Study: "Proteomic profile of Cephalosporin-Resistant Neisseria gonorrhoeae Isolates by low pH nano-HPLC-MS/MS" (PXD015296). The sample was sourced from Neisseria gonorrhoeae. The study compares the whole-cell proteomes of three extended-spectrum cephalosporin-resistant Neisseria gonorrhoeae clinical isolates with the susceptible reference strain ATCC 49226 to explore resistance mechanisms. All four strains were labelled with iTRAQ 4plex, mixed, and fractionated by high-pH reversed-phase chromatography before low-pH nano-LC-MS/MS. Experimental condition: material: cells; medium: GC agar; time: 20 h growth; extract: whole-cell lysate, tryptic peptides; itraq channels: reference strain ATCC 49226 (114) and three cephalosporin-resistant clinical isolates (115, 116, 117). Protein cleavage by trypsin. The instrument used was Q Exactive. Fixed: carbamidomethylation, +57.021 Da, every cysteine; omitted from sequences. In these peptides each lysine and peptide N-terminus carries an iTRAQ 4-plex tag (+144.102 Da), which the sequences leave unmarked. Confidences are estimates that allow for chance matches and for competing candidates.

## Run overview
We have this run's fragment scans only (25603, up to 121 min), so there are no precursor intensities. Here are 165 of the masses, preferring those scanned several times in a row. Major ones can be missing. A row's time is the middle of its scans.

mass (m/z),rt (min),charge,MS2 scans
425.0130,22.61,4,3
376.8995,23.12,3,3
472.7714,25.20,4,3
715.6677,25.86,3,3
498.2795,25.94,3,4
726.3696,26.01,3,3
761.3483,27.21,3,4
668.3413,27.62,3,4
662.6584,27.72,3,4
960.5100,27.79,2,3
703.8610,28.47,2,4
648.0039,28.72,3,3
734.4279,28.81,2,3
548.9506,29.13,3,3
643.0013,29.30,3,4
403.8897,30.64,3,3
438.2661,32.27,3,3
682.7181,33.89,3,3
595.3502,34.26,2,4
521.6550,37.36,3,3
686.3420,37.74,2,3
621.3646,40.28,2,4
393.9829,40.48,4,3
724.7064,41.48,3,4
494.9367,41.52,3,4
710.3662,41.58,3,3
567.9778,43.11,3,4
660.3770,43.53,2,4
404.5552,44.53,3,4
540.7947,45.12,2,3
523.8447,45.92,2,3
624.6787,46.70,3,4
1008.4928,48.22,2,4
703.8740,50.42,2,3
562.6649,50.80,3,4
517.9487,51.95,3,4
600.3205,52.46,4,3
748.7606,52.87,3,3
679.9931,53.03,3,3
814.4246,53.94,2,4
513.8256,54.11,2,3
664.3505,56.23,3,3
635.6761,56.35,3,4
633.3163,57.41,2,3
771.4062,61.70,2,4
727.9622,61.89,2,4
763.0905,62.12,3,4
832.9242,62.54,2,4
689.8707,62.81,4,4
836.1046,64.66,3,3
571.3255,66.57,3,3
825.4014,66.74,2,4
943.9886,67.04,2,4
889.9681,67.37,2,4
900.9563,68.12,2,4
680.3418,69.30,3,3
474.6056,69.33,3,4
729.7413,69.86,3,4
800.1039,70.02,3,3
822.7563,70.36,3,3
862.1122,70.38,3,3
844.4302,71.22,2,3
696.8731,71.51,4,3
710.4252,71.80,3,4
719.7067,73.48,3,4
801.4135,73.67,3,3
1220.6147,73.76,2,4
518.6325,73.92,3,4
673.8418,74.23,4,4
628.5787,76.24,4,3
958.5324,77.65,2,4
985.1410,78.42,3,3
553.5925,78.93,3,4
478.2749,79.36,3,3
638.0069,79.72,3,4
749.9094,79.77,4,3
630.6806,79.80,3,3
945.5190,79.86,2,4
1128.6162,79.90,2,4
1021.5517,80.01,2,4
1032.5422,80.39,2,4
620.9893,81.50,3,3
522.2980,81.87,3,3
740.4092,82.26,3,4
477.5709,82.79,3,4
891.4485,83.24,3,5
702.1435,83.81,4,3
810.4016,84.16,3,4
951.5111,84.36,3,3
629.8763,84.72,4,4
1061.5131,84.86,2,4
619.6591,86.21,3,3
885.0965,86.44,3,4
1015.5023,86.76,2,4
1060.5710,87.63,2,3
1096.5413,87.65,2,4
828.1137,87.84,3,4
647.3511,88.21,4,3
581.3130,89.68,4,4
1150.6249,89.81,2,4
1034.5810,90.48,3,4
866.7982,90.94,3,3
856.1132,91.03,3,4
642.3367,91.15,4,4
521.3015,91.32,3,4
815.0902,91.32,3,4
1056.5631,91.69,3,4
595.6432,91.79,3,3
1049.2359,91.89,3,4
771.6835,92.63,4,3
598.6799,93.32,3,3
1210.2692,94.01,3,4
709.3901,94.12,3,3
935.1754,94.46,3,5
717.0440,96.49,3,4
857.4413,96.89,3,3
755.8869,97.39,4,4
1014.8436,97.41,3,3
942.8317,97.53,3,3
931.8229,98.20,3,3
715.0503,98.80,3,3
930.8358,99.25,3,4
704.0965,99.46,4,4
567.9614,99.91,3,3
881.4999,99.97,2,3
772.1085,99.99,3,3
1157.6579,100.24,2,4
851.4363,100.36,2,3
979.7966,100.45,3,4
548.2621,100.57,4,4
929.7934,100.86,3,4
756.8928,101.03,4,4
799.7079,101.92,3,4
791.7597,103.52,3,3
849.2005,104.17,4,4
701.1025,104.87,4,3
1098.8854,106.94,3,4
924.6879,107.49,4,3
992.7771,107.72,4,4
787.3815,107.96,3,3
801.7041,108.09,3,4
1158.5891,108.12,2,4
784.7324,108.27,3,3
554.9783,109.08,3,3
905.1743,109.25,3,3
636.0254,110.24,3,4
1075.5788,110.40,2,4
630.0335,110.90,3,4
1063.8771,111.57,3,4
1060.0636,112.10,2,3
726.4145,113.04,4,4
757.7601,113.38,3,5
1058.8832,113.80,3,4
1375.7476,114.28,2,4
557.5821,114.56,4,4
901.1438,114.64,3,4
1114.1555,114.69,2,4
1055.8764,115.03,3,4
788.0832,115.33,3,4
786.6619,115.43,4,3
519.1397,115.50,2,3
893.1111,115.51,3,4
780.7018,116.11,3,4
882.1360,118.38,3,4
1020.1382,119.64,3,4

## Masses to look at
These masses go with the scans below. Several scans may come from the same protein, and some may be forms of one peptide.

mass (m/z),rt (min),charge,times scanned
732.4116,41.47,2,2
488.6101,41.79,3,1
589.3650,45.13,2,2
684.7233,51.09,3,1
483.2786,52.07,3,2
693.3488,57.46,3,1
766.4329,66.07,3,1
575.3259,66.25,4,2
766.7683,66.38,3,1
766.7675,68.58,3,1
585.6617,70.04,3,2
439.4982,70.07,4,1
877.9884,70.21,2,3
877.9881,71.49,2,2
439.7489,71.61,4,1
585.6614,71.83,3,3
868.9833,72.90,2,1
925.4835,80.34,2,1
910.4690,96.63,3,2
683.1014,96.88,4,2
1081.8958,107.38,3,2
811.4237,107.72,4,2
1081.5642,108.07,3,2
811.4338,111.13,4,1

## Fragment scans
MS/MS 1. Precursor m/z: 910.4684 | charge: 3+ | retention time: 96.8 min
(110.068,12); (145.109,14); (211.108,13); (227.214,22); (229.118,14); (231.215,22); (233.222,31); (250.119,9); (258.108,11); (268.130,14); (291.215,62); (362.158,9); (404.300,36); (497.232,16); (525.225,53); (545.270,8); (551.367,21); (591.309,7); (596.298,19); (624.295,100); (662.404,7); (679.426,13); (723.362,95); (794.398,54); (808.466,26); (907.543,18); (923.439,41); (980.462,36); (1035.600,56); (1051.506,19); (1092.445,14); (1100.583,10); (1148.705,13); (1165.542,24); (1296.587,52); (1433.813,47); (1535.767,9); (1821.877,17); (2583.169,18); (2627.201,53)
Peak identities: 291.215 y1+ +K; 404.300 y2+ +I; 551.367 y3+ +F; 679.426 y4+ +Q; 808.466 y5+ +E; 907.543 y6+ +V; 1035.600 y8+ +GA; 1433.813 y12+; 362.158 b2+ +GC; 525.225 b3+ +Y; 624.295 b4+ +V; 723.362 b5+ +V; 794.398 b6+ +A; 923.439 b7+ +E; 980.462 b8+ +G; 1051.506 b9+ +A; 1165.542 b10+ +N; 1296.587 b11+ +M; 662.404 y4-NH3+; 497.232 a3+; 596.298 a4+; 211.108 VE-H2O internal; 229.118 VE internal; 258.108 EQ internal; 145.109 intact tag
ID: GCYVVAEGANMPSTLGAVEQFIK
Match confidence: very strong
From: Glutamate dehydrogenase (gdhA_1, A0AB74EEY7)

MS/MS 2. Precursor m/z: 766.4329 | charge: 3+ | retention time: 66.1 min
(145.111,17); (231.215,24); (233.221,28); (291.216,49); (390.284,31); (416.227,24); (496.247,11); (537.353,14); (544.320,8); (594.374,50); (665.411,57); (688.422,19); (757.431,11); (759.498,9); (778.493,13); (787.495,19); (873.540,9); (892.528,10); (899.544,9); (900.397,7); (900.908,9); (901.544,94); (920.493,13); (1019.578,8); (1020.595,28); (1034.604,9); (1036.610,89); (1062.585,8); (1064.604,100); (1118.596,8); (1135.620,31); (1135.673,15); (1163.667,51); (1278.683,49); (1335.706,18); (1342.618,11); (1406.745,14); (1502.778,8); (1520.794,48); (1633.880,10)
Peak identities: 291.216 y1+ +K; 390.284 y2+ +V; 537.353 y3+ +F; 594.374 y4+ +G; 665.411 y5+ +A; 778.493 y6+ +I; 892.528 y7+ +N; 1020.595 y9+ +GA; 416.227 b3+ +VGD; 688.422 b4+ +K; 787.495 b5+ +V; 901.544 b6+ +N; 1064.604 b7+ +Y; 1163.667 b8+ +V; 1502.778 b12-NH3+; 759.498 a5+; 873.540 a6+; 1036.610 a7+; 1135.673 a8+; 544.320 GDKV internal; 145.111 intact tag
ID: VGDKVNYVNGANIAGFVK
Match confidence: strong
From: Glutamate dehydrogenase (gdhA_1, A0AB74EEY7)

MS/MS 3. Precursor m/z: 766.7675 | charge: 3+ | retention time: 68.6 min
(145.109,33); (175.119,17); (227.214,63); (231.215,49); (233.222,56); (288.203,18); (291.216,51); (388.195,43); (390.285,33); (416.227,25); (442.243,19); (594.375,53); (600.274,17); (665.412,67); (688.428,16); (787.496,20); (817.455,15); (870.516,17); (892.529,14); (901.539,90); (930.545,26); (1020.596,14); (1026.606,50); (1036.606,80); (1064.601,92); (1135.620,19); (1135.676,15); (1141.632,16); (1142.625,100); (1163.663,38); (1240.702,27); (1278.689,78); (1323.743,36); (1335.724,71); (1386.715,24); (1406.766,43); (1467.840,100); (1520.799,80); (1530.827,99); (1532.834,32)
Compared with scan 2, the neutral mass is about 1.00 Da heavier. Shared peaks include that scan's b7+, b8+, y1+, y2+, y4+, y5+, y7+ and y9+.
Peak identities: 291.216 y1+ +K; 390.285 y2+ +V; 594.375 y4+ +GF; 665.412 y5+ +A; 892.529 y7+ +NI; 1020.596 y9+ +GA; 1135.620 y10+ +N[+0.9840]; 416.227 b3+ +VGD; 688.428 b4+ +K; 787.496 b5+ +V; 901.539 b6+ +N; 1064.601 b7+ +Y; 1163.663 b8+ +V; 1278.689 b9+ +N[+0.9840]; 1335.724 b10+ +G; 1406.766 b11+ +A; 1520.799 b12+ +N; 817.455 b13++ +I; 1036.606 a7+; 1135.676 a8+; 145.109 intact tag
ID: VGDKVNYVN[+0.9840]GANIAGFVK
Match confidence: very strong
From: Glutamate dehydrogenase (gdhA_1, A0AB74EEY7)

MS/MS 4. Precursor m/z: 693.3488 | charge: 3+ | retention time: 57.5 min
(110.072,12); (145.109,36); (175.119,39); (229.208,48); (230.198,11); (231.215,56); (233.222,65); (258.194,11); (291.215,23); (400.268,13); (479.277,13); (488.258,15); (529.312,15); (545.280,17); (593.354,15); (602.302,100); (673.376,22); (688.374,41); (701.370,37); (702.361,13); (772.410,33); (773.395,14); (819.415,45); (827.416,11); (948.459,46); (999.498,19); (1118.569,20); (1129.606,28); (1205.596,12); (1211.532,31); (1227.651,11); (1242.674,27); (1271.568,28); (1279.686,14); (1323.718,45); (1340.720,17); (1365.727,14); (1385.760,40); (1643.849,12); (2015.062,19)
Peak identities: 175.119 y1+ +R; 688.374 y6+; 819.415 y7+ +M; 948.459 y8+ +E; 1118.569 y10+ +GL; 1205.596 y11+ +S; 488.258 b4+; 545.280 b5+ +G; 602.302 b6+ +G; 701.370 b7+ +V; 772.410 b8+ +A; 999.498 b11-H2O+; 673.376 a7+; 145.109 intact tag
ID: ASNAGGVATSGLEMSQNAIR
Match confidence: very strong
From: Glutamate dehydrogenase (gdhA_1, A0AB74EEY7)

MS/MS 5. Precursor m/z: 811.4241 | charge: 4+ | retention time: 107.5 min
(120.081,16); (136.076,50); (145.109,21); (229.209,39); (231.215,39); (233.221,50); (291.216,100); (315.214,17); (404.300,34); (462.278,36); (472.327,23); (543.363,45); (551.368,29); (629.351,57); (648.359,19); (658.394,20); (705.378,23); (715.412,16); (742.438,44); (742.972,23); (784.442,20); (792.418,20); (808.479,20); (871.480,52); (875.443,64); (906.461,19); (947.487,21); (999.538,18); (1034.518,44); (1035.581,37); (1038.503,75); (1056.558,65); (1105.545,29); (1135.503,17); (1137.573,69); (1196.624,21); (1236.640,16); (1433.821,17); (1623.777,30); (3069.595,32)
Against scan 1, the neutral mass is about 513.28 Da heavier. Recurring here: that scan's y1+, y2+, y3+, y5+ and y12+. Moved by the same mass: scan 1's b2+ to 875.443 (b7+ here), b3+ to 1038.503 (b8+ here), b4+ to 1137.573 (b9+ here), b5+ to 1236.640 (b10+ here).
Peak identities: 291.216 y1+ +K; 404.300 y2+ +I; 551.368 y3+ +F; 808.479 y5+ +EQ; 1433.821 y12+; 472.327 b3+ +TLL; 543.363 b4+ +A; 658.394 b5+ +N[+0.9840]; 715.412 b6+ +G; 875.443 b7+ +C; 1038.503 b8+ +Y; 1137.573 b9+ +V; 1236.640 b10+ +V; 120.081 immonium F; 136.076 immonium Y; 145.109 intact tag
ID: TLLAN[+0.9840]GCYVVAEGANMPSTLGAVEQFIK
Match confidence: very strong
From: Glutamate dehydrogenase (gdhA_1, A0AB74EEY7)

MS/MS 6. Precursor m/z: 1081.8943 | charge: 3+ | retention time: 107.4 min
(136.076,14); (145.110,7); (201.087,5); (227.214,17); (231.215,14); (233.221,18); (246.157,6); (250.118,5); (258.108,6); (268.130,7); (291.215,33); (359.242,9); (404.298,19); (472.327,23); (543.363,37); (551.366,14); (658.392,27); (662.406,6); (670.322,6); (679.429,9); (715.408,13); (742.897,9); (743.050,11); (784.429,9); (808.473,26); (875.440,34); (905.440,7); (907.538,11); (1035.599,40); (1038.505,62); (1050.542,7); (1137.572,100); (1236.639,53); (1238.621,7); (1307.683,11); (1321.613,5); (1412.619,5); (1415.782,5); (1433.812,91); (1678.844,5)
Peak identities: 291.215 y1+ +K; 404.298 y2+ +I; 551.366 y3+ +F; 679.429 y4+ +Q; 808.473 y5+ +E; 907.538 y6+ +V; 1035.599 y8+ +GA; 1433.812 y12+; 246.157 b1+ +T; 359.242 b2+ +L; 472.327 b3+ +L; 543.363 b4+ +A; 658.392 b5+ +N[+0.9840]; 715.408 b6+ +G; 875.440 b7+ +C; 1038.505 b8+ +Y; 1137.572 b9+ +V; 1236.639 b10+ +V; 1307.683 b11+ +A; 1678.844 b15+; 662.406 y4-NH3+; 1415.782 y12-H2O+; 201.087 AE internal; 258.108 EQ internal; 136.076 immonium Y; 145.110 intact tag
ID: TLLAN[+0.9840]GCYVVAEGANMPSTLGAVEQFIK isolated at M+1
Match confidence: strong
From: Glutamate dehydrogenase (gdhA_1, A0AB74EEY7)

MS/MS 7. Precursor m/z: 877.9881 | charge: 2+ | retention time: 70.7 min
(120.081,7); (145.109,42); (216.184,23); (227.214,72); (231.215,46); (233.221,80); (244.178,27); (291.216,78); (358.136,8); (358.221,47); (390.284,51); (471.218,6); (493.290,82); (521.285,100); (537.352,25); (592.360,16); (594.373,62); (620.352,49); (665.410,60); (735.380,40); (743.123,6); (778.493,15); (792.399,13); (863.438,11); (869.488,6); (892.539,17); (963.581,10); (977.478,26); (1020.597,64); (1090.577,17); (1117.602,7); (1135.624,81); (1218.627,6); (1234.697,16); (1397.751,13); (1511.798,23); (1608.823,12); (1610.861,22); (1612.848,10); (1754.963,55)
Compared with scan 3, the neutral mass is about 543.32 Da lighter. Shared peaks include that scan's y1+, y2+, y4+, y5+, y7+, y9+ and y10+. Moved by the same mass: scan 3's b5+ to 244.178 (b1+ here), b6+ to 358.221 (b2+ here), b7+ to 521.285 (b3+ here), b8+ to 620.352 (b4+ here), b9+ to 735.380 (b5+ here).
Peak identities: 291.216 y1+ +K; 390.284 y2+ +V; 537.352 y3+ +F; 594.373 y4+ +G; 665.410 y5+ +A; 778.493 y6+ +I; 892.539 y7+ +N; 963.581 y8+ +A; 1020.597 y9+ +G; 1135.624 y10+ +N[+0.9840]; 1234.697 y11+ +V; 1397.751 y12+ +Y; 1511.798 y13+ +N; 244.178 b1+ +V; 358.221 b2+ +N; 521.285 b3+ +Y; 620.352 b4+ +V; 735.380 b5+ +N[+0.9840]; 792.399 b6+ +G; 863.438 b7+ +A; 977.478 b8+ +N; 1218.627 b11+ +IAG; 216.184 a1+; 493.290 a3+; 592.360 a4+; 1754.963 precursor+; 358.136 N[+0.9840]GAN internal; 120.081 immonium F; 145.109 intact tag
ID: VNYVN[+0.9840]GANIAGFVK
Match confidence: very strong
From: Glutamate dehydrogenase (gdhA_1, A0AB74EEY7)

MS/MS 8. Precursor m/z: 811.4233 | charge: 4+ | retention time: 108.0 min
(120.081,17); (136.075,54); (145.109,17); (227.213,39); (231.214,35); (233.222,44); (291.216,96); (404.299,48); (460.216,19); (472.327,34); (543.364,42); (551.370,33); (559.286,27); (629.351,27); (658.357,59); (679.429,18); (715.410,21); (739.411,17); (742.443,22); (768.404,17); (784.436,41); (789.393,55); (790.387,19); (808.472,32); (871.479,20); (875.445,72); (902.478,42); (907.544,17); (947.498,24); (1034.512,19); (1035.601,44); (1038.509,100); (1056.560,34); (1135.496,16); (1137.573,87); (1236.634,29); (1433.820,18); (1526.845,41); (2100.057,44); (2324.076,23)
The same precursor as scan 5. Shared peaks include that scan's b7+, b8+, b9+, y1+, y2+, y3+, y5+ and y12+.
Peak identities: 291.216 y1+ +K; 404.299 y2+ +I; 551.370 y3+ +F; 679.429 y4+ +Q; 808.472 y5+ +E; 907.544 y6+ +V; 1035.601 y8+ +GA; 1433.820 y12+; 472.327 b3+ +TLL; 543.364 b4+ +A; 715.410 b6+ +N[+0.9840]G; 875.445 b7+ +C; 1038.509 b8+ +Y; 1137.573 b9+ +V; 120.081 immonium F; 136.075 immonium Y; 145.109 intact tag
ID: TLLAN[+0.9840]GCYVVAEGANMPSTLGAVEQFIK
Match confidence: strong
From: Glutamate dehydrogenase (gdhA_1, A0AB74EEY7)

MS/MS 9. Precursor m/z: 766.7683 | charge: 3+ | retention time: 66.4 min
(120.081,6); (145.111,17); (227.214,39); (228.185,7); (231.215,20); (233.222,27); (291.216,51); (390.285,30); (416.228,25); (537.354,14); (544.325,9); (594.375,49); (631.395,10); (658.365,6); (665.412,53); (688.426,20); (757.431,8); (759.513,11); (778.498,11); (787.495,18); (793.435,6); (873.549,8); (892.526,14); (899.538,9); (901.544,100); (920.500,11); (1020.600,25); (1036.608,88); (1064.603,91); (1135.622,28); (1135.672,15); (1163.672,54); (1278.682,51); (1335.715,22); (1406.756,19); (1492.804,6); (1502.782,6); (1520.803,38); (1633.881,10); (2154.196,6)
Same precursor as scan 3, but 2 min earlier. Recurring here: that scan's b11+, b12+, y1+, y2+, y4+, y5+, y9+ and y10+.
Peak identities: 291.216 y1+ +K; 390.285 y2+ +V; 537.354 y3+ +F; 594.375 y4+ +G; 665.412 y5+ +A; 778.498 y6+ +I; 1020.600 y9+ +GAN; 1135.622 y10+ +N[+0.9840]; 416.228 b3+ +VGD; 688.426 b4+ +K; 787.495 b5+ +V; 901.544 b6+ +N; 1064.603 b7+ +Y; 1163.672 b8+ +V; 1335.715 b10+ +N[+0.9840]G; 1406.756 b11+ +A; 1520.803 b12+ +N; 1633.881 b13+ +I; 1502.782 b12-H2O+; 873.549 a6+; 1036.608 a7+; 1135.672 a8+; 1492.804 a12+; 544.325 GDKV internal; 120.081 immonium F; 145.111 intact tag
ID: VGDKVNYVN[+0.9840]GANIAGFVK
Match confidence: very strong
From: Glutamate dehydrogenase (gdhA_1, A0AB74EEY7)

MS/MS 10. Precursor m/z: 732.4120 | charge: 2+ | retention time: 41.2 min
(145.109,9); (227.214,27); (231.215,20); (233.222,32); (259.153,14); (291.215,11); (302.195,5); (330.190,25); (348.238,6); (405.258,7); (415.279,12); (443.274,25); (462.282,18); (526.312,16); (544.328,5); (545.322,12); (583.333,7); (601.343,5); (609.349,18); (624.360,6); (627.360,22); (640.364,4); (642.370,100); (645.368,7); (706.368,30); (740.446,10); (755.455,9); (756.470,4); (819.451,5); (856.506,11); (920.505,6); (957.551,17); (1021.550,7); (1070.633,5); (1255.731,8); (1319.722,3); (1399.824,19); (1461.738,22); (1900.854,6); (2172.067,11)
Peak identities: 291.215 y1+ +K; 348.238 y2+ +G; 405.258 y3+ +G; 462.282 y4+ +G; 706.368 y6+ +PM[+15.9949]; 819.451 y7+ +L; 920.505 y8+ +T; 1021.550 y9+ +T; 259.153 b1+ +N; 330.190 b2+ +A; 443.274 b3+ +L; 544.328 b4+ +T; 645.368 b5+ +T; 545.322 y5-CH4SO+; 642.370 y6-CH4SO+; 755.455 y7-CH4SO+; 856.506 y8-CH4SO+; 957.551 y9-CH4SO+; 1070.633 y10-CH4SO+; 526.312 b4-H2O+; 627.360 b5-H2O+; 740.446 b6-H2O+; 302.195 a2+; 415.279 a3+; 145.109 intact tag
ID: NALTTLPM[+15.9949]GGGK
Match confidence: very strong
From: Glutamate dehydrogenase (gdhA_1, A0AB74EEY7)

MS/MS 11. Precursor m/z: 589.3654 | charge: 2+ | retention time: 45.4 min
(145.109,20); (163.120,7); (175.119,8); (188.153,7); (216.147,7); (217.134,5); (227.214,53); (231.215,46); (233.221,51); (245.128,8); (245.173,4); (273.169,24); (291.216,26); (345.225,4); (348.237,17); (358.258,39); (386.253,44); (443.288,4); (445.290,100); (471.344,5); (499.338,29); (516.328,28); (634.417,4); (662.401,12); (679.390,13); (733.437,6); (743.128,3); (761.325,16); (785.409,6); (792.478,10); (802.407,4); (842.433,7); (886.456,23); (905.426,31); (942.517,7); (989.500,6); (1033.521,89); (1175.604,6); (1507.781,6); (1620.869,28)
Peak identities: 291.216 y1+ +K; 348.237 y2+ +G; 445.290 y3+ +P; 516.328 y4+ +A; 679.390 y5+ +Y; 792.478 y6+ +L; 216.147 b1+ +A; 273.169 b2+ +G; 386.253 b3+ +I; 499.338 b4+ +L; 662.401 b5+ +Y; 733.437 b6+ +A; 188.153 a1+; 245.173 a2+; 358.258 a3+; 471.344 a4+; 145.109 intact tag
ID: AGILYAPGK
Match confidence: very strong
From: Glutamate dehydrogenase (gdhA_1, A0AB74EEY7)

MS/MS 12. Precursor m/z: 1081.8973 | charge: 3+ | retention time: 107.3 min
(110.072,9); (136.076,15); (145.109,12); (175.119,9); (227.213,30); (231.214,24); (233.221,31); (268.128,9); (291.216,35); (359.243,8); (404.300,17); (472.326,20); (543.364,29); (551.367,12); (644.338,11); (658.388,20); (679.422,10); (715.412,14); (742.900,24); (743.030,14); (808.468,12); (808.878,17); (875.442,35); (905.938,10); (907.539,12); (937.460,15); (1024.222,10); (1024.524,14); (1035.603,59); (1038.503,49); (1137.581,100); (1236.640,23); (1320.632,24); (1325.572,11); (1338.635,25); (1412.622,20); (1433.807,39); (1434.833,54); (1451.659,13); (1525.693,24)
Peak identities: 291.216 y1+ +K; 404.300 y2+ +I; 551.367 y3+ +F; 679.422 y4+ +Q; 808.468 y5+ +E; 907.539 y6+ +V; 1035.603 y8+ +GA; 1433.807 y12+; 359.243 b2+ +TL; 472.326 b3+ +L; 543.364 b4+ +A; 658.388 b5+ +N[+0.9840]; 715.412 b6+ +G; 875.442 b7+ +C; 1038.503 b8+ +Y; 1137.581 b9+ +V; 1236.640 b10+ +V; 136.076 immonium Y; 145.109 intact tag
ID: TLLAN[+0.9840]GCYVVAEGANMPSTLGAVEQFIK isolated at M+1
Match confidence: strong
From: Glutamate dehydrogenase (gdhA_1, A0AB74EEY7)

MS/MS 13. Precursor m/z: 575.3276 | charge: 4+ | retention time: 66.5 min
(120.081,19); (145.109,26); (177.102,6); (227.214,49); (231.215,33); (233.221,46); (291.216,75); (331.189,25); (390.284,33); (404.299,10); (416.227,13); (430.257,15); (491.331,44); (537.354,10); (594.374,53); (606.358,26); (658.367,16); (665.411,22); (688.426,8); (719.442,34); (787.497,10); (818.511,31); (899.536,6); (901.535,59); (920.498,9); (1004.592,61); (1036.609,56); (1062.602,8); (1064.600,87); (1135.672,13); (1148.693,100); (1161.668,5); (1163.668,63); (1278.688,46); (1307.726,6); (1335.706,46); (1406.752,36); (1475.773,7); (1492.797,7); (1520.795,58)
The same neutral mass as scan 3, in a different charge state, but 2 min earlier. Recurring here: that scan's b9+, b10+, b11+, b12+, y1+, y2+, y4+ and y5+.
Peak identities: 291.216 y1+ +K; 390.284 y2+ +V; 537.354 y3+ +F; 594.374 y4+ +G; 665.411 y5+ +A; 416.227 b3+ +VGD; 688.426 b4+ +K; 787.497 b5+ +V; 901.535 b6+ +N; 1064.600 b7+ +Y; 1163.668 b8+ +V; 1278.688 b9+ +N[+0.9840]; 1335.706 b10+ +G; 1406.752 b11+ +A; 1520.795 b12+ +N; 1036.609 a7+; 1135.672 a8+; 1307.726 a10+; 1492.797 a12+; 120.081 immonium F; 145.109 intact tag
ID: VGDKVNYVN[+0.9840]GANIAGFVK
Match confidence: moderate
Next best: VGDKVNYVNGAN[+0.9840]IAGFVK (very weak)
Localization is not certain.
From: Glutamate dehydrogenase (gdhA_1, A0AB74EEY7)

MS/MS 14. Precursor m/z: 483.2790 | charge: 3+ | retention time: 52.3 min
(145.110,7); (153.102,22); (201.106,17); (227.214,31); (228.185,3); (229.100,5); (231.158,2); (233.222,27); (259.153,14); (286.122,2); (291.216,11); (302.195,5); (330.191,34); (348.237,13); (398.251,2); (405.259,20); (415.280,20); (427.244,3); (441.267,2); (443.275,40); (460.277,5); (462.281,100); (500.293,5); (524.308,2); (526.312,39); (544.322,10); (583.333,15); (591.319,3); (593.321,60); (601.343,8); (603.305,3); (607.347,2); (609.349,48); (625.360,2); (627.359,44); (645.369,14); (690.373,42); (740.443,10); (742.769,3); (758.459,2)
Compared with scan 10, this peptide measures about 15.99 Da lighter. Shared peaks include scan 10's b2+, b3+, b4+, b5+, y1+, y2+, y3+ and y4+. Shifted by that mass: scan 10's y6+ to 690.373.
Peak identities: 291.216 y1+ +K; 348.237 y2+ +G; 405.259 y3+ +G; 462.281 y4+ +G; 593.321 y5+ +M; 690.373 y6+ +P; 259.153 b1+ +N; 330.191 b2+ +A; 443.275 b3+ +L; 544.322 b4+ +T; 645.369 b5+ +T; 758.459 b6+ +L; 526.312 b4-H2O+; 627.359 b5-H2O+; 740.443 b6-H2O+; 231.158 a1+; 302.195 a2+; 415.280 a3+; 201.106 PM-CO internal; 229.100 PM internal; 286.122 PMG internal; 145.110 intact tag
ID: NALTTLPMGGGK
Match confidence: very strong
From: Glutamate dehydrogenase (gdhA_1, A0AB74EEY7)

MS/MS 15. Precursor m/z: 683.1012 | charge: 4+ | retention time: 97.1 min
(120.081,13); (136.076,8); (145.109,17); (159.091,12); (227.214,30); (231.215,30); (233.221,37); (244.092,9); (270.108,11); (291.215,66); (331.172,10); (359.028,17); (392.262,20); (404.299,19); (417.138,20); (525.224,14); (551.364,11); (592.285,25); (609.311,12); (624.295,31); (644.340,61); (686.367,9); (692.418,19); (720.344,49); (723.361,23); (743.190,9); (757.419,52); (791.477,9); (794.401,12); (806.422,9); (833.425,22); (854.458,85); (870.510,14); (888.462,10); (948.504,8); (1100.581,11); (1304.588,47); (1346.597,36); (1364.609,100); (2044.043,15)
Same neutral mass as scan 1, in a different charge state and at about the same time. Shared peaks include that scan's b3+, b4+, b5+, b6+, y1+, y2+ and y3+.
Peak identities: 291.215 y1+ +K; 404.299 y2+ +I; 551.364 y3+ +F; 525.224 b3+ +GCY; 624.295 b4+ +V; 723.361 b5+ +V; 794.401 b6+ +A; 120.081 immonium F; 136.076 immonium Y; 145.109 intact tag
ID: GCYVVAEGANMPSTLGAVEQFIK
Match confidence: strong
From: Glutamate dehydrogenase (gdhA_1, A0AB74EEY7)

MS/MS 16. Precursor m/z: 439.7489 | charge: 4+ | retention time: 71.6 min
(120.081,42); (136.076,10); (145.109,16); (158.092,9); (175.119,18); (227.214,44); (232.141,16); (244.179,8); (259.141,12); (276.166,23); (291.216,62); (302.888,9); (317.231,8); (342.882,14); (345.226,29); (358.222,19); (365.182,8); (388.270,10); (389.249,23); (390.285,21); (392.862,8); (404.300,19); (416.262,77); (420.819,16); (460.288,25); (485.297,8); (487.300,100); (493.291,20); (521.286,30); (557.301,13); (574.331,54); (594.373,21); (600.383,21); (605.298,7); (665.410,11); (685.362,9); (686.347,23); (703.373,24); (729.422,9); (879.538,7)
Peak identities: 291.216 y1+ +K; 390.285 y2+ +V; 594.373 y4+ +GF; 665.410 y5+ +A; 244.179 b1+ +V; 358.222 b2+ +N; 521.286 b3+ +Y; 493.291 a3+; 120.081 immonium F; 136.076 immonium Y; 145.109 intact tag
ID: VNYVN[+0.9840]GANIAGFVK isolated at M+1
Match confidence: moderate
Next best: VNYVNGAN[+0.9840]IAGFVK isolated at M+1 (very weak)
From: Glutamate dehydrogenase (gdhA_1, A0AB74EEY7)

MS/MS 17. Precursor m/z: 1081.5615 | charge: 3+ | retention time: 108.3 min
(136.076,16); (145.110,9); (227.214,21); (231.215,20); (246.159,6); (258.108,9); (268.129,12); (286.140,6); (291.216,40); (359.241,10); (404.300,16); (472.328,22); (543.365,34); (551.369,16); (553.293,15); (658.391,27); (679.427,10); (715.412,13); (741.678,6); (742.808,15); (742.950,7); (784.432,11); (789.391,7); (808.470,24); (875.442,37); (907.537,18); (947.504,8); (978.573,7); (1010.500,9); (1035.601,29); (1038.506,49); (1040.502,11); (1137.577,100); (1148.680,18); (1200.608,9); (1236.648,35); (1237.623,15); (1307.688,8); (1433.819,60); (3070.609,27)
Same neutral mass as scan 8, at another charge and at about the same time. Recurring here: that scan's y1+, y2+, y3+, y4+, y5+, y6+, y8+ and y12+.
Peak identities: 291.216 y1+ +K; 404.300 y2+ +I; 551.369 y3+ +F; 679.427 y4+ +Q; 808.470 y5+ +E; 907.537 y6+ +V; 978.573 y7+ +A; 1035.601 y8+ +G; 1148.680 y9+ +L; 1433.819 y12+ +PST; 246.159 b1+ +T; 359.241 b2+ +L; 472.328 b3+ +L; 543.365 b4+ +A; 658.391 b5+ +N[+0.9840]; 715.412 b6+ +G; 875.442 b7+ +C; 1038.506 b8+ +Y; 1137.577 b9+ +V; 1236.648 b10+ +V; 1307.688 b11+ +A; 258.108 EQ internal; 268.129 PST-H2O internal; 286.140 PST internal; 136.076 immonium Y; 145.110 intact tag
ID: TLLAN[+0.9840]GCYVVAEGANMPSTLGAVEQFIK
Match confidence: very strong
From: Glutamate dehydrogenase (gdhA_1, A0AB74EEY7)

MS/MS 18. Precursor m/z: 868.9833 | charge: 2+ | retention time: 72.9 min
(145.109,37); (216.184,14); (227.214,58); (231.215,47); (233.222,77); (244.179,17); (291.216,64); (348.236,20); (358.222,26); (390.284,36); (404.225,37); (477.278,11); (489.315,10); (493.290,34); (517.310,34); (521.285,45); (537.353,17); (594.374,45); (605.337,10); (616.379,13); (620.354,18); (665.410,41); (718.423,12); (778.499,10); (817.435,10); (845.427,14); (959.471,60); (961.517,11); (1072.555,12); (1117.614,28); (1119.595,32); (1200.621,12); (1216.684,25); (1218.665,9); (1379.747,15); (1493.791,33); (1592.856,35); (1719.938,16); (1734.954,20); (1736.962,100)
Against scan 7, this peptide measures about 18.01 Da lighter. Recurring here: that scan's b3+, b4+, y1+, y2+, y3+, y4+, y5+ and y6+. Shifted by that mass: that scan's b7+ to 845.427, b8+ to 959.471, b11+ to 1200.621, y10+ to 1117.614, y11+ to 1216.684.
Peak identities: 291.216 y1+ +K; 390.284 y2+ +V; 537.353 y3+ +F; 594.374 y4+ +G; 665.410 y5+ +A; 778.499 y6+ +I; 1117.614 y10+; 1216.684 y11+ +V; 1379.747 y12+ +Y; 1493.791 y13+ +N; 244.179 b1+ +V; 358.222 b2+ +N; 521.285 b3+ +Y; 620.354 b4+ +V; 845.427 b7+ +N[-17.0265]GA; 959.471 b8+ +N; 1072.555 b9+ +I; 1200.621 b11+ +AG; 216.184 a1+; 493.290 a3+; 817.435 a7+; 1736.962 precursor+; 145.109 intact tag
ID: VNYVN[-17.0265]GANIAGFVK
Match confidence: moderate
From: Glutamate dehydrogenase (gdhA_1, A0AB74EEY7), if the peptide is right

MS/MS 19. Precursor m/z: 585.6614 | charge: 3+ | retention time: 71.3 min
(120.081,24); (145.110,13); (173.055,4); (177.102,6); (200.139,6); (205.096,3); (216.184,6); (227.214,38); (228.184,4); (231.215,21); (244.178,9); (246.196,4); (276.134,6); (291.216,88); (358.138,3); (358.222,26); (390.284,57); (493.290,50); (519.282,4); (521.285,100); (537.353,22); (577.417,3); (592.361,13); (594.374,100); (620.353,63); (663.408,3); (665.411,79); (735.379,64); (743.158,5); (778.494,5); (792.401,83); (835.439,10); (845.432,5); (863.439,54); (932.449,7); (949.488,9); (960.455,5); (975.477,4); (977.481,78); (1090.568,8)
The same neutral mass as scan 7, in a different charge state. The peaks in common include scan 7's b7+, b8+, y1+, y2+, y3+, y4+, y5+ and y6+.
Peak identities: 291.216 y1+ +K; 390.284 y2+ +V; 537.353 y3+ +F; 594.374 y4+ +G; 665.411 y5+ +A; 778.494 y6+ +I; 244.178 b1+ +V; 358.222 b2+ +N; 521.285 b3+ +Y; 620.353 b4+ +V; 735.379 b5+ +N[+0.9840]; 792.401 b6+ +G; 863.439 b7+ +A; 977.481 b8+ +N; 1090.568 b9+ +I; 845.432 b7-H2O+; 960.455 b8-NH3+; 216.184 a1+; 493.290 a3+; 592.361 a4+; 835.439 a7+; 949.488 a8+; 173.055 N[+0.9840]G internal; 177.102 GF-CO internal; 205.096 GF internal; 276.134 AGF internal; 358.138 N[+0.9840]GAN internal; 120.081 immonium F; 145.110 intact tag
ID: VNYVN[+0.9840]GANIAGFVK
Match confidence: very strong
From: Glutamate dehydrogenase (gdhA_1, A0AB74EEY7)

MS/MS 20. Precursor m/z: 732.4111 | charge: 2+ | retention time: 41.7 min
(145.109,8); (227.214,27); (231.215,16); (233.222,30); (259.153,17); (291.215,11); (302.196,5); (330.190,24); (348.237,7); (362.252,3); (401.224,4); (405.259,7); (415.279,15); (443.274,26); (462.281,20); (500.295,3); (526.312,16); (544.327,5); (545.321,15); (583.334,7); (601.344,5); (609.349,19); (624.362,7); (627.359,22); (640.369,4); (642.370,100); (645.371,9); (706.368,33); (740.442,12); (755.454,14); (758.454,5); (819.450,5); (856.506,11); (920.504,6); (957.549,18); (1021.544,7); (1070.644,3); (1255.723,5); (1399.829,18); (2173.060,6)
Same precursor as scan 10. Shared peaks include that scan's y1+, y2+, y3+, y4+, y6+, y7+, y8+ and y9+.
Peak identities: 291.215 y1+ +K; 348.237 y2+ +G; 405.259 y3+ +G; 462.281 y4+ +G; 706.368 y6+ +PM[+15.9949]; 819.450 y7+ +L; 920.504 y8+ +T; 1021.544 y9+ +T; 259.153 b1+ +N; 330.190 b2+ +A; 443.274 b3+ +L; 544.327 b4+ +T; 645.371 b5+ +T; 758.454 b6+ +L; 545.321 y5-CH4SO+; 642.370 y6-CH4SO+; 755.454 y7-CH4SO+; 856.506 y8-CH4SO+; 957.549 y9-CH4SO+; 526.312 b4-H2O+; 627.359 b5-H2O+; 740.442 b6-H2O+; 302.196 a2+; 415.279 a3+; 145.109 intact tag
ID: NALTTLPM[+15.9949]GGGK
Match confidence: very strong
From: Glutamate dehydrogenase (gdhA_1, A0AB74EEY7)

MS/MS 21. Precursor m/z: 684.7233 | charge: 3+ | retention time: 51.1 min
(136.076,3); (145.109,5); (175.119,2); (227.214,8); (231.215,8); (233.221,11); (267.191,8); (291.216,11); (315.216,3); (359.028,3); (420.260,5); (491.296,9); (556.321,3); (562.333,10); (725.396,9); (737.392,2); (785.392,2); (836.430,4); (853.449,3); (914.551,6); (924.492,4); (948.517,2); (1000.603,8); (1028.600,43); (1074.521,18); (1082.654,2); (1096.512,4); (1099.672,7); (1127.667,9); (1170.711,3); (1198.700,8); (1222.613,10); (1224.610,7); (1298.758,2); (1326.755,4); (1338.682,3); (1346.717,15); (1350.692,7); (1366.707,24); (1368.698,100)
Peak identities: 291.216 y1+ +K; 420.260 y2+ +E; 491.296 y3+ +A; 562.333 y4+ +A; 725.396 y5+ +Y; 853.449 y6+ +Q; 924.492 y7+ +A; 1338.682 y12+; 914.551 b8+; 1028.600 b9+ +N; 1127.667 b10+ +V; 1198.700 b11+ +A; 1326.755 b12+ +Q; 836.430 y6-NH3+; 1000.603 a9+; 1099.672 a10+; 1170.711 a11+; 136.076 immonium Y; 145.109 intact tag
ID: RVLISGSGNVAQYAAEK isolated at M+1
Match confidence: very strong
From: Glutamate dehydrogenase (gdhA_1, A0AB74EEY7)

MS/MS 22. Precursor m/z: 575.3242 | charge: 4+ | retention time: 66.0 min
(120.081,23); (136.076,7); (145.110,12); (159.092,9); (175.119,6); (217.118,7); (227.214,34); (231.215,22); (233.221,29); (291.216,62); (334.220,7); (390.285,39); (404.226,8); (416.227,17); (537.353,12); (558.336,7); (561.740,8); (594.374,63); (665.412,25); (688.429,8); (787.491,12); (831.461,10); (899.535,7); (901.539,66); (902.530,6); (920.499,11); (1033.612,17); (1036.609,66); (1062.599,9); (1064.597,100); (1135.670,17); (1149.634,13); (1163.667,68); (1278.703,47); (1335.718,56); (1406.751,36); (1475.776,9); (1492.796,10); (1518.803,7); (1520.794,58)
The same neutral mass as scan 3, in a different charge state, but 3 min earlier. Recurring here: that scan's b9+, b10+, b11+, b12+, y1+, y2+, y4+ and y5+.
Peak identities: 291.216 y1+ +K; 390.285 y2+ +V; 537.353 y3+ +F; 594.374 y4+ +G; 665.412 y5+ +A; 416.227 b3+ +VGD; 688.429 b4+ +K; 787.491 b5+ +V; 901.539 b6+ +N; 1064.597 b7+ +Y; 1163.667 b8+ +V; 1278.703 b9+ +N[+0.9840]; 1335.718 b10+ +G; 1406.751 b11+ +A; 1520.794 b12+ +N; 1036.609 a7+; 1135.670 a8+; 1492.796 a12+; 120.081 immonium F; 136.076 immonium Y; 145.110 intact tag
ID: VGDKVNYVN[+0.9840]GANIAGFVK
Match confidence: strong
Next best: VGDKVNYVNGAN[+0.9840]IAGFVK (very weak)
Localization is not certain.
From: Glutamate dehydrogenase (gdhA_1, A0AB74EEY7)

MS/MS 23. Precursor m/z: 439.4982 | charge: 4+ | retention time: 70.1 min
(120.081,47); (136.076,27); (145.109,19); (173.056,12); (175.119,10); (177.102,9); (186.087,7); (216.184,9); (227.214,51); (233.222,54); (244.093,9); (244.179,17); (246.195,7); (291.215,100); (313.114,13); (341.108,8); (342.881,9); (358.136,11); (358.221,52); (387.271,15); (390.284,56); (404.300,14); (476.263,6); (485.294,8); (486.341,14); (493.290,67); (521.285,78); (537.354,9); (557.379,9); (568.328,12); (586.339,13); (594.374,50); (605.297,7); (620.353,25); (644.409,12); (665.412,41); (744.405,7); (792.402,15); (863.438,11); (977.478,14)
Same neutral mass as scan 19, at another charge. The peaks in common include that scan's b6+, b7+, b8+, y1+, y2+, y3+, y4+ and y5+.
Peak identities: 291.215 y1+ +K; 390.284 y2+ +V; 537.354 y3+ +F; 594.374 y4+ +G; 665.412 y5+ +A; 244.179 b1+ +V; 358.221 b2+ +N; 521.285 b3+ +Y; 620.353 b4+ +V; 792.402 b6+ +N[+0.9840]G; 863.438 b7+ +A; 977.478 b8+ +N; 216.184 a1+; 493.290 a3+; 173.056 N[+0.9840]G internal; 186.087 AN internal; 244.093 N[+0.9840]GA internal; 358.136 N[+0.9840]GAN internal; 120.081 immonium F; 136.076 immonium Y; 145.109 intact tag
ID: VNYVN[+0.9840]GANIAGFVK
Match confidence: very strong
From: Glutamate dehydrogenase (gdhA_1, A0AB74EEY7)

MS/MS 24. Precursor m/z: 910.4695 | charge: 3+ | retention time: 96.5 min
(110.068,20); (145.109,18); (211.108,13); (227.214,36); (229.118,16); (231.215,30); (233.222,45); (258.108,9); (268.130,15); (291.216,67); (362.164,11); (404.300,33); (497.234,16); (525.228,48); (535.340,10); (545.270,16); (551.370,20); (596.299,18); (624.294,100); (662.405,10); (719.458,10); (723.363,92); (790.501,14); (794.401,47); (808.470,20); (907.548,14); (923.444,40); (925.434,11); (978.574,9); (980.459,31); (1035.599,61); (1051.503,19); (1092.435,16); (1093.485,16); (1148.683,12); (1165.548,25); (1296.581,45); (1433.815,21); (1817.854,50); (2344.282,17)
Same precursor as scan 1 and at about the same time. Shared peaks include scan 1's b11+, y1+, y2+, y3+, y5+, y6+, y8+ and y12+.
Peak identities: 291.216 y1+ +K; 404.300 y2+ +I; 551.370 y3+ +F; 808.470 y5+ +EQ; 907.548 y6+ +V; 978.574 y7+ +A; 1035.599 y8+ +G; 1148.683 y9+ +L; 1433.815 y12+ +PST; 362.164 b2+ +GC; 525.228 b3+ +Y; 624.294 b4+ +V; 723.363 b5+ +V; 794.401 b6+ +A; 923.444 b7+ +E; 980.459 b8+ +G; 1051.503 b9+ +A; 1165.548 b10+ +N; 1296.581 b11+ +M; 662.405 y4-NH3+; 497.234 a3+; 596.299 a4+; 211.108 VE-H2O internal; 229.118 VE internal; 258.108 EQ internal; 145.109 intact tag
ID: GCYVVAEGANMPSTLGAVEQFIK
Match confidence: very strong
From: Glutamate dehydrogenase (gdhA_1, A0AB74EEY7)

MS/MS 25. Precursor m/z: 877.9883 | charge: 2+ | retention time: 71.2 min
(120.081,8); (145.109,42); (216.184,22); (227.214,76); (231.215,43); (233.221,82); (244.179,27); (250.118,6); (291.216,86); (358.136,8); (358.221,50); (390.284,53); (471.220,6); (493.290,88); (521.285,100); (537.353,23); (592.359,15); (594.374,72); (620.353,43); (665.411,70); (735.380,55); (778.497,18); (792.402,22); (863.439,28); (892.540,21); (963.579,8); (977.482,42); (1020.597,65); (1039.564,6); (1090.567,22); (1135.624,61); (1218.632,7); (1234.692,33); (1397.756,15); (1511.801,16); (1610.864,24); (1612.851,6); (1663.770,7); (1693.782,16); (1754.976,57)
Same neutral mass as scan 19, at another charge and at about the same time. The peaks in common include scan 19's b8+, b9+, y1+, y2+, y3+, y4+, y5+ and y6+.
Peak identities: 291.216 y1+ +K; 390.284 y2+ +V; 537.353 y3+ +F; 594.374 y4+ +G; 665.411 y5+ +A; 778.497 y6+ +I; 892.540 y7+ +N; 963.579 y8+ +A; 1020.597 y9+ +G; 1135.624 y10+ +N[+0.9840]; 1234.692 y11+ +V; 1397.756 y12+ +Y; 1511.801 y13+ +N; 244.179 b1+ +V; 358.221 b2+ +N; 521.285 b3+ +Y; 620.353 b4+ +V; 735.380 b5+ +N[+0.9840]; 792.402 b6+ +G; 863.439 b7+ +A; 977.482 b8+ +N; 1090.567 b9+ +I; 1218.632 b11+ +AG; 216.184 a1+; 493.290 a3+; 592.359 a4+; 1754.976 precursor+; 358.136 N[+0.9840]GAN internal; 120.081 immonium F; 145.109 intact tag
ID: VNYVN[+0.9840]GANIAGFVK
Match confidence: very strong
From: Glutamate dehydrogenase (gdhA_1, A0AB74EEY7)

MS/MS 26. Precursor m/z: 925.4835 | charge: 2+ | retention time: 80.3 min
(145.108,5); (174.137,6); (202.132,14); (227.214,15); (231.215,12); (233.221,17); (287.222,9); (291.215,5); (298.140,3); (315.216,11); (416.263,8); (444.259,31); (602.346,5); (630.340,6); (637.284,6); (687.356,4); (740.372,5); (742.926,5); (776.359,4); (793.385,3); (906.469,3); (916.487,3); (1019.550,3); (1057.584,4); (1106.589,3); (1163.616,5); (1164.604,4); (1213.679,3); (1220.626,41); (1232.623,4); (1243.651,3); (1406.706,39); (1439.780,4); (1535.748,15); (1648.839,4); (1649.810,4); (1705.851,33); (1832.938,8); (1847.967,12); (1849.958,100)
Peak identities: 637.284 y6+; 793.385 y7+ +R; 906.469 y8+ +I; 1019.550 y9+ +L; 1106.589 y10+ +S; 1163.616 y11+ +G; 1220.626 y12+ +G; 1406.706 y13+ +W; 1535.748 y14+ +E; 1648.839 y15+ +L; 202.132 b1+ +G; 315.216 b2+ +L; 444.259 b3+ +E; 630.340 b4+ +W; 687.356 b5+ +G; 1057.584 b9+; 1213.679 b10+ +R; 1439.780 b12+ +PE; 776.359 y7-NH3+; 174.137 a1+; 287.222 a2+; 416.263 a3+; 602.346 a4+; 916.487 precursor-H2O++; 1849.958 precursor+; 298.140 PEA internal; 145.108 intact tag
ID: GLEWGGSLIRPEATGY
Match confidence: very strong
From: Glutamate dehydrogenase (gdhA_1, A0AB74EEY7)

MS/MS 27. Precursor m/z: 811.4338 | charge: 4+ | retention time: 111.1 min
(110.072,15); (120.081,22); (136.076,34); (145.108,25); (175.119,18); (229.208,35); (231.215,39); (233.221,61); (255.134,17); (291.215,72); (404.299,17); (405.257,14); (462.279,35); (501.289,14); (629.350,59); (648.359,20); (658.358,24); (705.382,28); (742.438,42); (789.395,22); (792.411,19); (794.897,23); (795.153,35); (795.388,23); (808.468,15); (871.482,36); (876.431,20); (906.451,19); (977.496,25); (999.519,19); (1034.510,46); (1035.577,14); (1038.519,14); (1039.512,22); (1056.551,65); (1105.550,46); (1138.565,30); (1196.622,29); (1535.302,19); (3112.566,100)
Peak identities: 291.215 y1+ +K; 404.299 y2+ +I; 808.468 y5+ +EQF; 120.081 immonium F; 136.076 immonium Y; 145.108 intact tag
ID: TLLAN[+0.9840]GCYVVAEGANMPSTLGAVEQFIK
Match confidence: weak
Next best: TLLANGCYVVAEGANMPSTLGAVEQFIK isolated at M+1 (very weak)
Either deamidation, or the instrument picked a heavier isotope.
From: Glutamate dehydrogenase (gdhA_1, A0AB74EEY7), if the peptide is right

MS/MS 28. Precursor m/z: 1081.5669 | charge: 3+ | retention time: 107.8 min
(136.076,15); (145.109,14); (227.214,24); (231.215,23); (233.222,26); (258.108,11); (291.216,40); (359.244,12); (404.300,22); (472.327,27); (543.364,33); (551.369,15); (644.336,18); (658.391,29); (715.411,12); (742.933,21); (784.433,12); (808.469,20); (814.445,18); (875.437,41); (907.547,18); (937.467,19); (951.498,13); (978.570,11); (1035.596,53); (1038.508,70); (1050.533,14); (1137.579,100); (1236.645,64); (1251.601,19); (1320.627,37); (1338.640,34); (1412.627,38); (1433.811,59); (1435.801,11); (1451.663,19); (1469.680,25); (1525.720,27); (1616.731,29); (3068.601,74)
The same neutral mass as scan 5, at another charge and at about the same time. Shared peaks include that scan's b8+, b9+, b10+, y1+, y2+, y3+, y5+ and y12+.
Peak identities: 291.216 y1+ +K; 404.300 y2+ +I; 551.369 y3+ +F; 808.469 y5+ +EQ; 907.547 y6+ +V; 978.570 y7+ +A; 1035.596 y8+ +G; 1433.811 y12+; 359.244 b2+ +TL; 472.327 b3+ +L; 543.364 b4+ +A; 658.391 b5+ +N[+0.9840]; 715.411 b6+ +G; 875.437 b7+ +C; 1038.508 b8+ +Y; 1137.579 b9+ +V; 1236.645 b10+ +V; 258.108 EQ internal; 136.076 immonium Y; 145.109 intact tag
ID: TLLAN[+0.9840]GCYVVAEGANMPSTLGAVEQFIK
Match confidence: very strong
From: Glutamate dehydrogenase (gdhA_1, A0AB74EEY7)

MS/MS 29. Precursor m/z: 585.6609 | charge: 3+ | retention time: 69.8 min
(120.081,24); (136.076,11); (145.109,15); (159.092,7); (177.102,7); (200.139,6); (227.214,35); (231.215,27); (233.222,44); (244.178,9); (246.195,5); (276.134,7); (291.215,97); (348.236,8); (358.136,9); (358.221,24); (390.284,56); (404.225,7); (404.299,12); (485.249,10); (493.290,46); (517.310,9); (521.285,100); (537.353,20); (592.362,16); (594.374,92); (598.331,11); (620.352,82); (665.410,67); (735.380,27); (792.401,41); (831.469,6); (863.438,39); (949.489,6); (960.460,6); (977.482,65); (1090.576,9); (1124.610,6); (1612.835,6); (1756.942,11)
Same neutral mass as scan 7, in a different charge state. The peaks in common include that scan's b6+, b7+, b8+, y1+, y2+, y3+, y4+ and y5+.
Peak identities: 291.215 y1+ +K; 390.284 y2+ +V; 537.353 y3+ +F; 594.374 y4+ +G; 665.410 y5+ +A; 244.178 b1+ +V; 358.221 b2+ +N; 521.285 b3+ +Y; 620.352 b4+ +V; 735.380 b5+ +N[+0.9840]; 792.401 b6+ +G; 863.438 b7+ +A; 977.482 b8+ +N; 1090.576 b9+ +I; 960.460 b8-NH3+; 493.290 a3+; 592.362 a4+; 949.489 a8+; 276.134 AGF internal; 358.136 N[+0.9840]GAN internal; 120.081 immonium F; 136.076 immonium Y; 145.109 intact tag
ID: VNYVN[+0.9840]GANIAGFVK
Match confidence: very strong
From: Glutamate dehydrogenase (gdhA_1, A0AB74EEY7)

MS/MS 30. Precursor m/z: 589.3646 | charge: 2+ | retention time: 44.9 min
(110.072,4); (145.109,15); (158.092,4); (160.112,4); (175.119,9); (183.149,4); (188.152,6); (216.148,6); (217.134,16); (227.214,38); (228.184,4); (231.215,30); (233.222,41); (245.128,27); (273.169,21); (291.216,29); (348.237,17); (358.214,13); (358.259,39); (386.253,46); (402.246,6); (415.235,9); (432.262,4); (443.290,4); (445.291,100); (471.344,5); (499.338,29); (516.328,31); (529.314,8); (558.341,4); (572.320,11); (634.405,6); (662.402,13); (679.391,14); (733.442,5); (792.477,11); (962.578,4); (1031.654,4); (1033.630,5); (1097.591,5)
Same precursor as scan 11. The peaks in common include that scan's b5+, b6+, y1+, y2+, y3+, y4+, y5+ and y6+.
Peak identities: 291.216 y1+ +K; 348.237 y2+ +G; 445.291 y3+ +P; 516.328 y4+ +A; 679.391 y5+ +Y; 792.477 y6+ +L; 962.578 y8+ +GI; 216.148 b1+ +A; 273.169 b2+ +G; 386.253 b3+ +I; 499.338 b4+ +L; 662.402 b5+ +Y; 733.442 b6+ +A; 188.152 a1+; 358.259 a3+; 471.344 a4+; 634.405 a5+; 145.109 intact tag
ID: AGILYAPGK
Match confidence: very strong
From: Glutamate dehydrogenase (gdhA_1, A0AB74EEY7)

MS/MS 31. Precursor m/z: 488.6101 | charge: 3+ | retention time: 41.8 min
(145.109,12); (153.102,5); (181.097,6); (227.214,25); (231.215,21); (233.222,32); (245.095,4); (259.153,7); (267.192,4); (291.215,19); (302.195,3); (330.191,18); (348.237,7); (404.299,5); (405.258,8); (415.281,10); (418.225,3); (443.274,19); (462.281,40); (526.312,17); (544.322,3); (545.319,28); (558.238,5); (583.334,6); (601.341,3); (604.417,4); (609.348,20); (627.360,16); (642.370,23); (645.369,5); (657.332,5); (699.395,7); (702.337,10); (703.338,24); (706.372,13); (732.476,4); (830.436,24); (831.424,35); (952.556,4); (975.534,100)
Same neutral mass as scan 20, in a different charge state and at about the same time. The peaks in common include scan 20's b3+, b4+, b5+, y1+, y2+, y3+, y4+ and y6+.
Peak identities: 291.215 y1+ +K; 348.237 y2+ +G; 405.258 y3+ +G; 462.281 y4+ +G; 706.372 y6+ +PM[+15.9949]; 259.153 b1+ +N; 330.191 b2+ +A; 443.274 b3+ +L; 544.322 b4+ +T; 645.369 b5+ +T; 545.319 y5-CH4SO+; 642.370 y6-CH4SO+; 526.312 b4-H2O+; 627.360 b5-H2O+; 302.195 a2+; 415.281 a3+; 145.109 intact tag
ID: NALTTLPM[+15.9949]GGGK
Match confidence: very strong
From: Glutamate dehydrogenase (gdhA_1, A0AB74EEY7)

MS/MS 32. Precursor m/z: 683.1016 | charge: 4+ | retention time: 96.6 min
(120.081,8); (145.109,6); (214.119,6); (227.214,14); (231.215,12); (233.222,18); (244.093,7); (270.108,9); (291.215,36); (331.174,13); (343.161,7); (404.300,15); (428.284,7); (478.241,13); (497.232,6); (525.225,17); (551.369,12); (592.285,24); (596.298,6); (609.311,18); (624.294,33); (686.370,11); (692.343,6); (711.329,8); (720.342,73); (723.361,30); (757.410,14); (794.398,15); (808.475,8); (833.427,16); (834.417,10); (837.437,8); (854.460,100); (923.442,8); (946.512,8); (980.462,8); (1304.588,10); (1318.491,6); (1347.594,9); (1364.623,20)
The same precursor as scan 15. Shared peaks include that scan's b3+, b4+, b5+, b6+, y1+, y2+ and y3+.
Peak identities: 291.215 y1+ +K; 404.300 y2+ +I; 551.369 y3+ +F; 808.475 y5+ +EQ; 525.225 b3+ +GCY; 624.294 b4+ +V; 723.361 b5+ +V; 794.398 b6+ +A; 923.442 b7+ +E; 980.462 b8+ +G; 497.232 a3+; 596.298 a4+; 120.081 immonium F; 145.109 intact tag
ID: GCYVVAEGANMPSTLGAVEQFIK
Match confidence: strong
From: Glutamate dehydrogenase (gdhA_1, A0AB74EEY7)

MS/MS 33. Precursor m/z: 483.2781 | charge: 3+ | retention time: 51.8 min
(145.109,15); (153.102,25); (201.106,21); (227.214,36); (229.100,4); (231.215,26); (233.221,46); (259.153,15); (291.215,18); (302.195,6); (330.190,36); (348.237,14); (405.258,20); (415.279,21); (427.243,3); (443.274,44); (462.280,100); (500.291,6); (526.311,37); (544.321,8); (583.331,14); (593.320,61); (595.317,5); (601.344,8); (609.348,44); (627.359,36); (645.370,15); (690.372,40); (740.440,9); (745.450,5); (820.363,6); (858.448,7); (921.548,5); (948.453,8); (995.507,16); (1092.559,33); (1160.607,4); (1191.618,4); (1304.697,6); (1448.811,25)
Same precursor as scan 14. The peaks in common include scan 14's b4+, b5+, y1+, y2+, y3+, y4+, y5+ and y6+.
Peak identities: 291.215 y1+ +K; 348.237 y2+ +G; 405.258 y3+ +G; 462.280 y4+ +G; 593.320 y5+ +M; 690.372 y6+ +P; 259.153 b1+ +N; 330.190 b2+ +A; 443.274 b3+ +L; 544.321 b4+ +T; 645.370 b5+ +T; 526.311 b4-H2O+; 627.359 b5-H2O+; 740.440 b6-H2O+; 302.195 a2+; 415.279 a3+; 201.106 PM-CO internal; 229.100 PM internal; 145.109 intact tag
ID: NALTTLPMGGGK
Match confidence: very strong
From: Glutamate dehydrogenase (gdhA_1, A0AB74EEY7)

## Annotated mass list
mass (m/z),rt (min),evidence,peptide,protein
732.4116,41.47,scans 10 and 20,NALTTLPM[+15.9949]GGGK,Glutamate dehydrogenase (A0AB74EEY7)
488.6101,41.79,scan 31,NALTTLPM[+15.9949]GGGK,Glutamate dehydrogenase (A0AB74EEY7)
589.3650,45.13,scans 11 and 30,AGILYAPGK,Glutamate dehydrogenase (A0AB74EEY7)
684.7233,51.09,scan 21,RVLISGSGNVAQYAAEK isolated at M+1,Glutamate dehydrogenase (A0AB74EEY7)
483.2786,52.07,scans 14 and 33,NALTTLPMGGGK,Glutamate dehydrogenase (A0AB74EEY7)
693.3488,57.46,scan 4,ASNAGGVATSGLEMSQNAIR,Glutamate dehydrogenase (A0AB74EEY7)
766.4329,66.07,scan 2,VGDKVNYVNGANIAGFVK,Glutamate dehydrogenase (A0AB74EEY7)
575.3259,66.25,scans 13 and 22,VGDKVNYVN[+0.9840]GANIAGFVK (site uncertain),Glutamate dehydrogenase (A0AB74EEY7)
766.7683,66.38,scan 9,VGDKVNYVN[+0.9840]GANIAGFVK,Glutamate dehydrogenase (A0AB74EEY7)
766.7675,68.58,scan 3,VGDKVNYVN[+0.9840]GANIAGFVK,Glutamate dehydrogenase (A0AB74EEY7)
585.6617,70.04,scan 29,VNYVN[+0.9840]GANIAGFVK,Glutamate dehydrogenase (A0AB74EEY7)
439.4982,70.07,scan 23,VNYVN[+0.9840]GANIAGFVK,Glutamate dehydrogenase (A0AB74EEY7)
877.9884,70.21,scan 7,VNYVN[+0.9840]GANIAGFVK,Glutamate dehydrogenase (A0AB74EEY7)
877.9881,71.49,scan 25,VNYVN[+0.9840]GANIAGFVK,Glutamate dehydrogenase (A0AB74EEY7)
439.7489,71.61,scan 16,VNYVN[+0.9840]GANIAGFVK isolated at M+1 (uncertain),Glutamate dehydrogenase (A0AB74EEY7)
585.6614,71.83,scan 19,VNYVN[+0.9840]GANIAGFVK,Glutamate dehydrogenase (A0AB74EEY7)
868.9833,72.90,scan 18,VNYVN[-17.0265]GANIAGFVK (uncertain),"Glutamate dehydrogenase (A0AB74EEY7), if the peptide is right"
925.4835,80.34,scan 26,GLEWGGSLIRPEATGY,Glutamate dehydrogenase (A0AB74EEY7)
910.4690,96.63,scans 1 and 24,GCYVVAEGANMPSTLGAVEQFIK,Glutamate dehydrogenase (A0AB74EEY7)
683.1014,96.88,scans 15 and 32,GCYVVAEGANMPSTLGAVEQFIK,Glutamate dehydrogenase (A0AB74EEY7)
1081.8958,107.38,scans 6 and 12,TLLAN[+0.9840]GCYVVAEGANMPSTLGAVEQFIK isolated at M+1,Glutamate dehydrogenase (A0AB74EEY7)
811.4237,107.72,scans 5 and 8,TLLAN[+0.9840]GCYVVAEGANMPSTLGAVEQFIK,Glutamate dehydrogenase (A0AB74EEY7)
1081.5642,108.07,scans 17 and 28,TLLAN[+0.9840]GCYVVAEGANMPSTLGAVEQFIK,Glutamate dehydrogenase (A0AB74EEY7)
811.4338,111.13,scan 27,TLLAN[+0.9840]GCYVVAEGANMPSTLGAVEQFIK (only a guess),"Glutamate dehydrogenase (A0AB74EEY7), if the peptide is right"

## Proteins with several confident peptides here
- Scans 1, 2, 3, 4, 5, 6, 7, 8, 9, 10, 11, 12, 13, 14, 15, 16, 17, 19, 20, 21, 22, 23, 24, 25, 26, 28, 29, 30, 31, 32 and 33: 9 peptides of Glutamate dehydrogenase (gdhA_1, A0AB74EEY7). These scans cover residues 114-125, 195-210, 231-247, 332-388 and 417-434 of its 444 residues. Scans 18 and 27 may belong here too.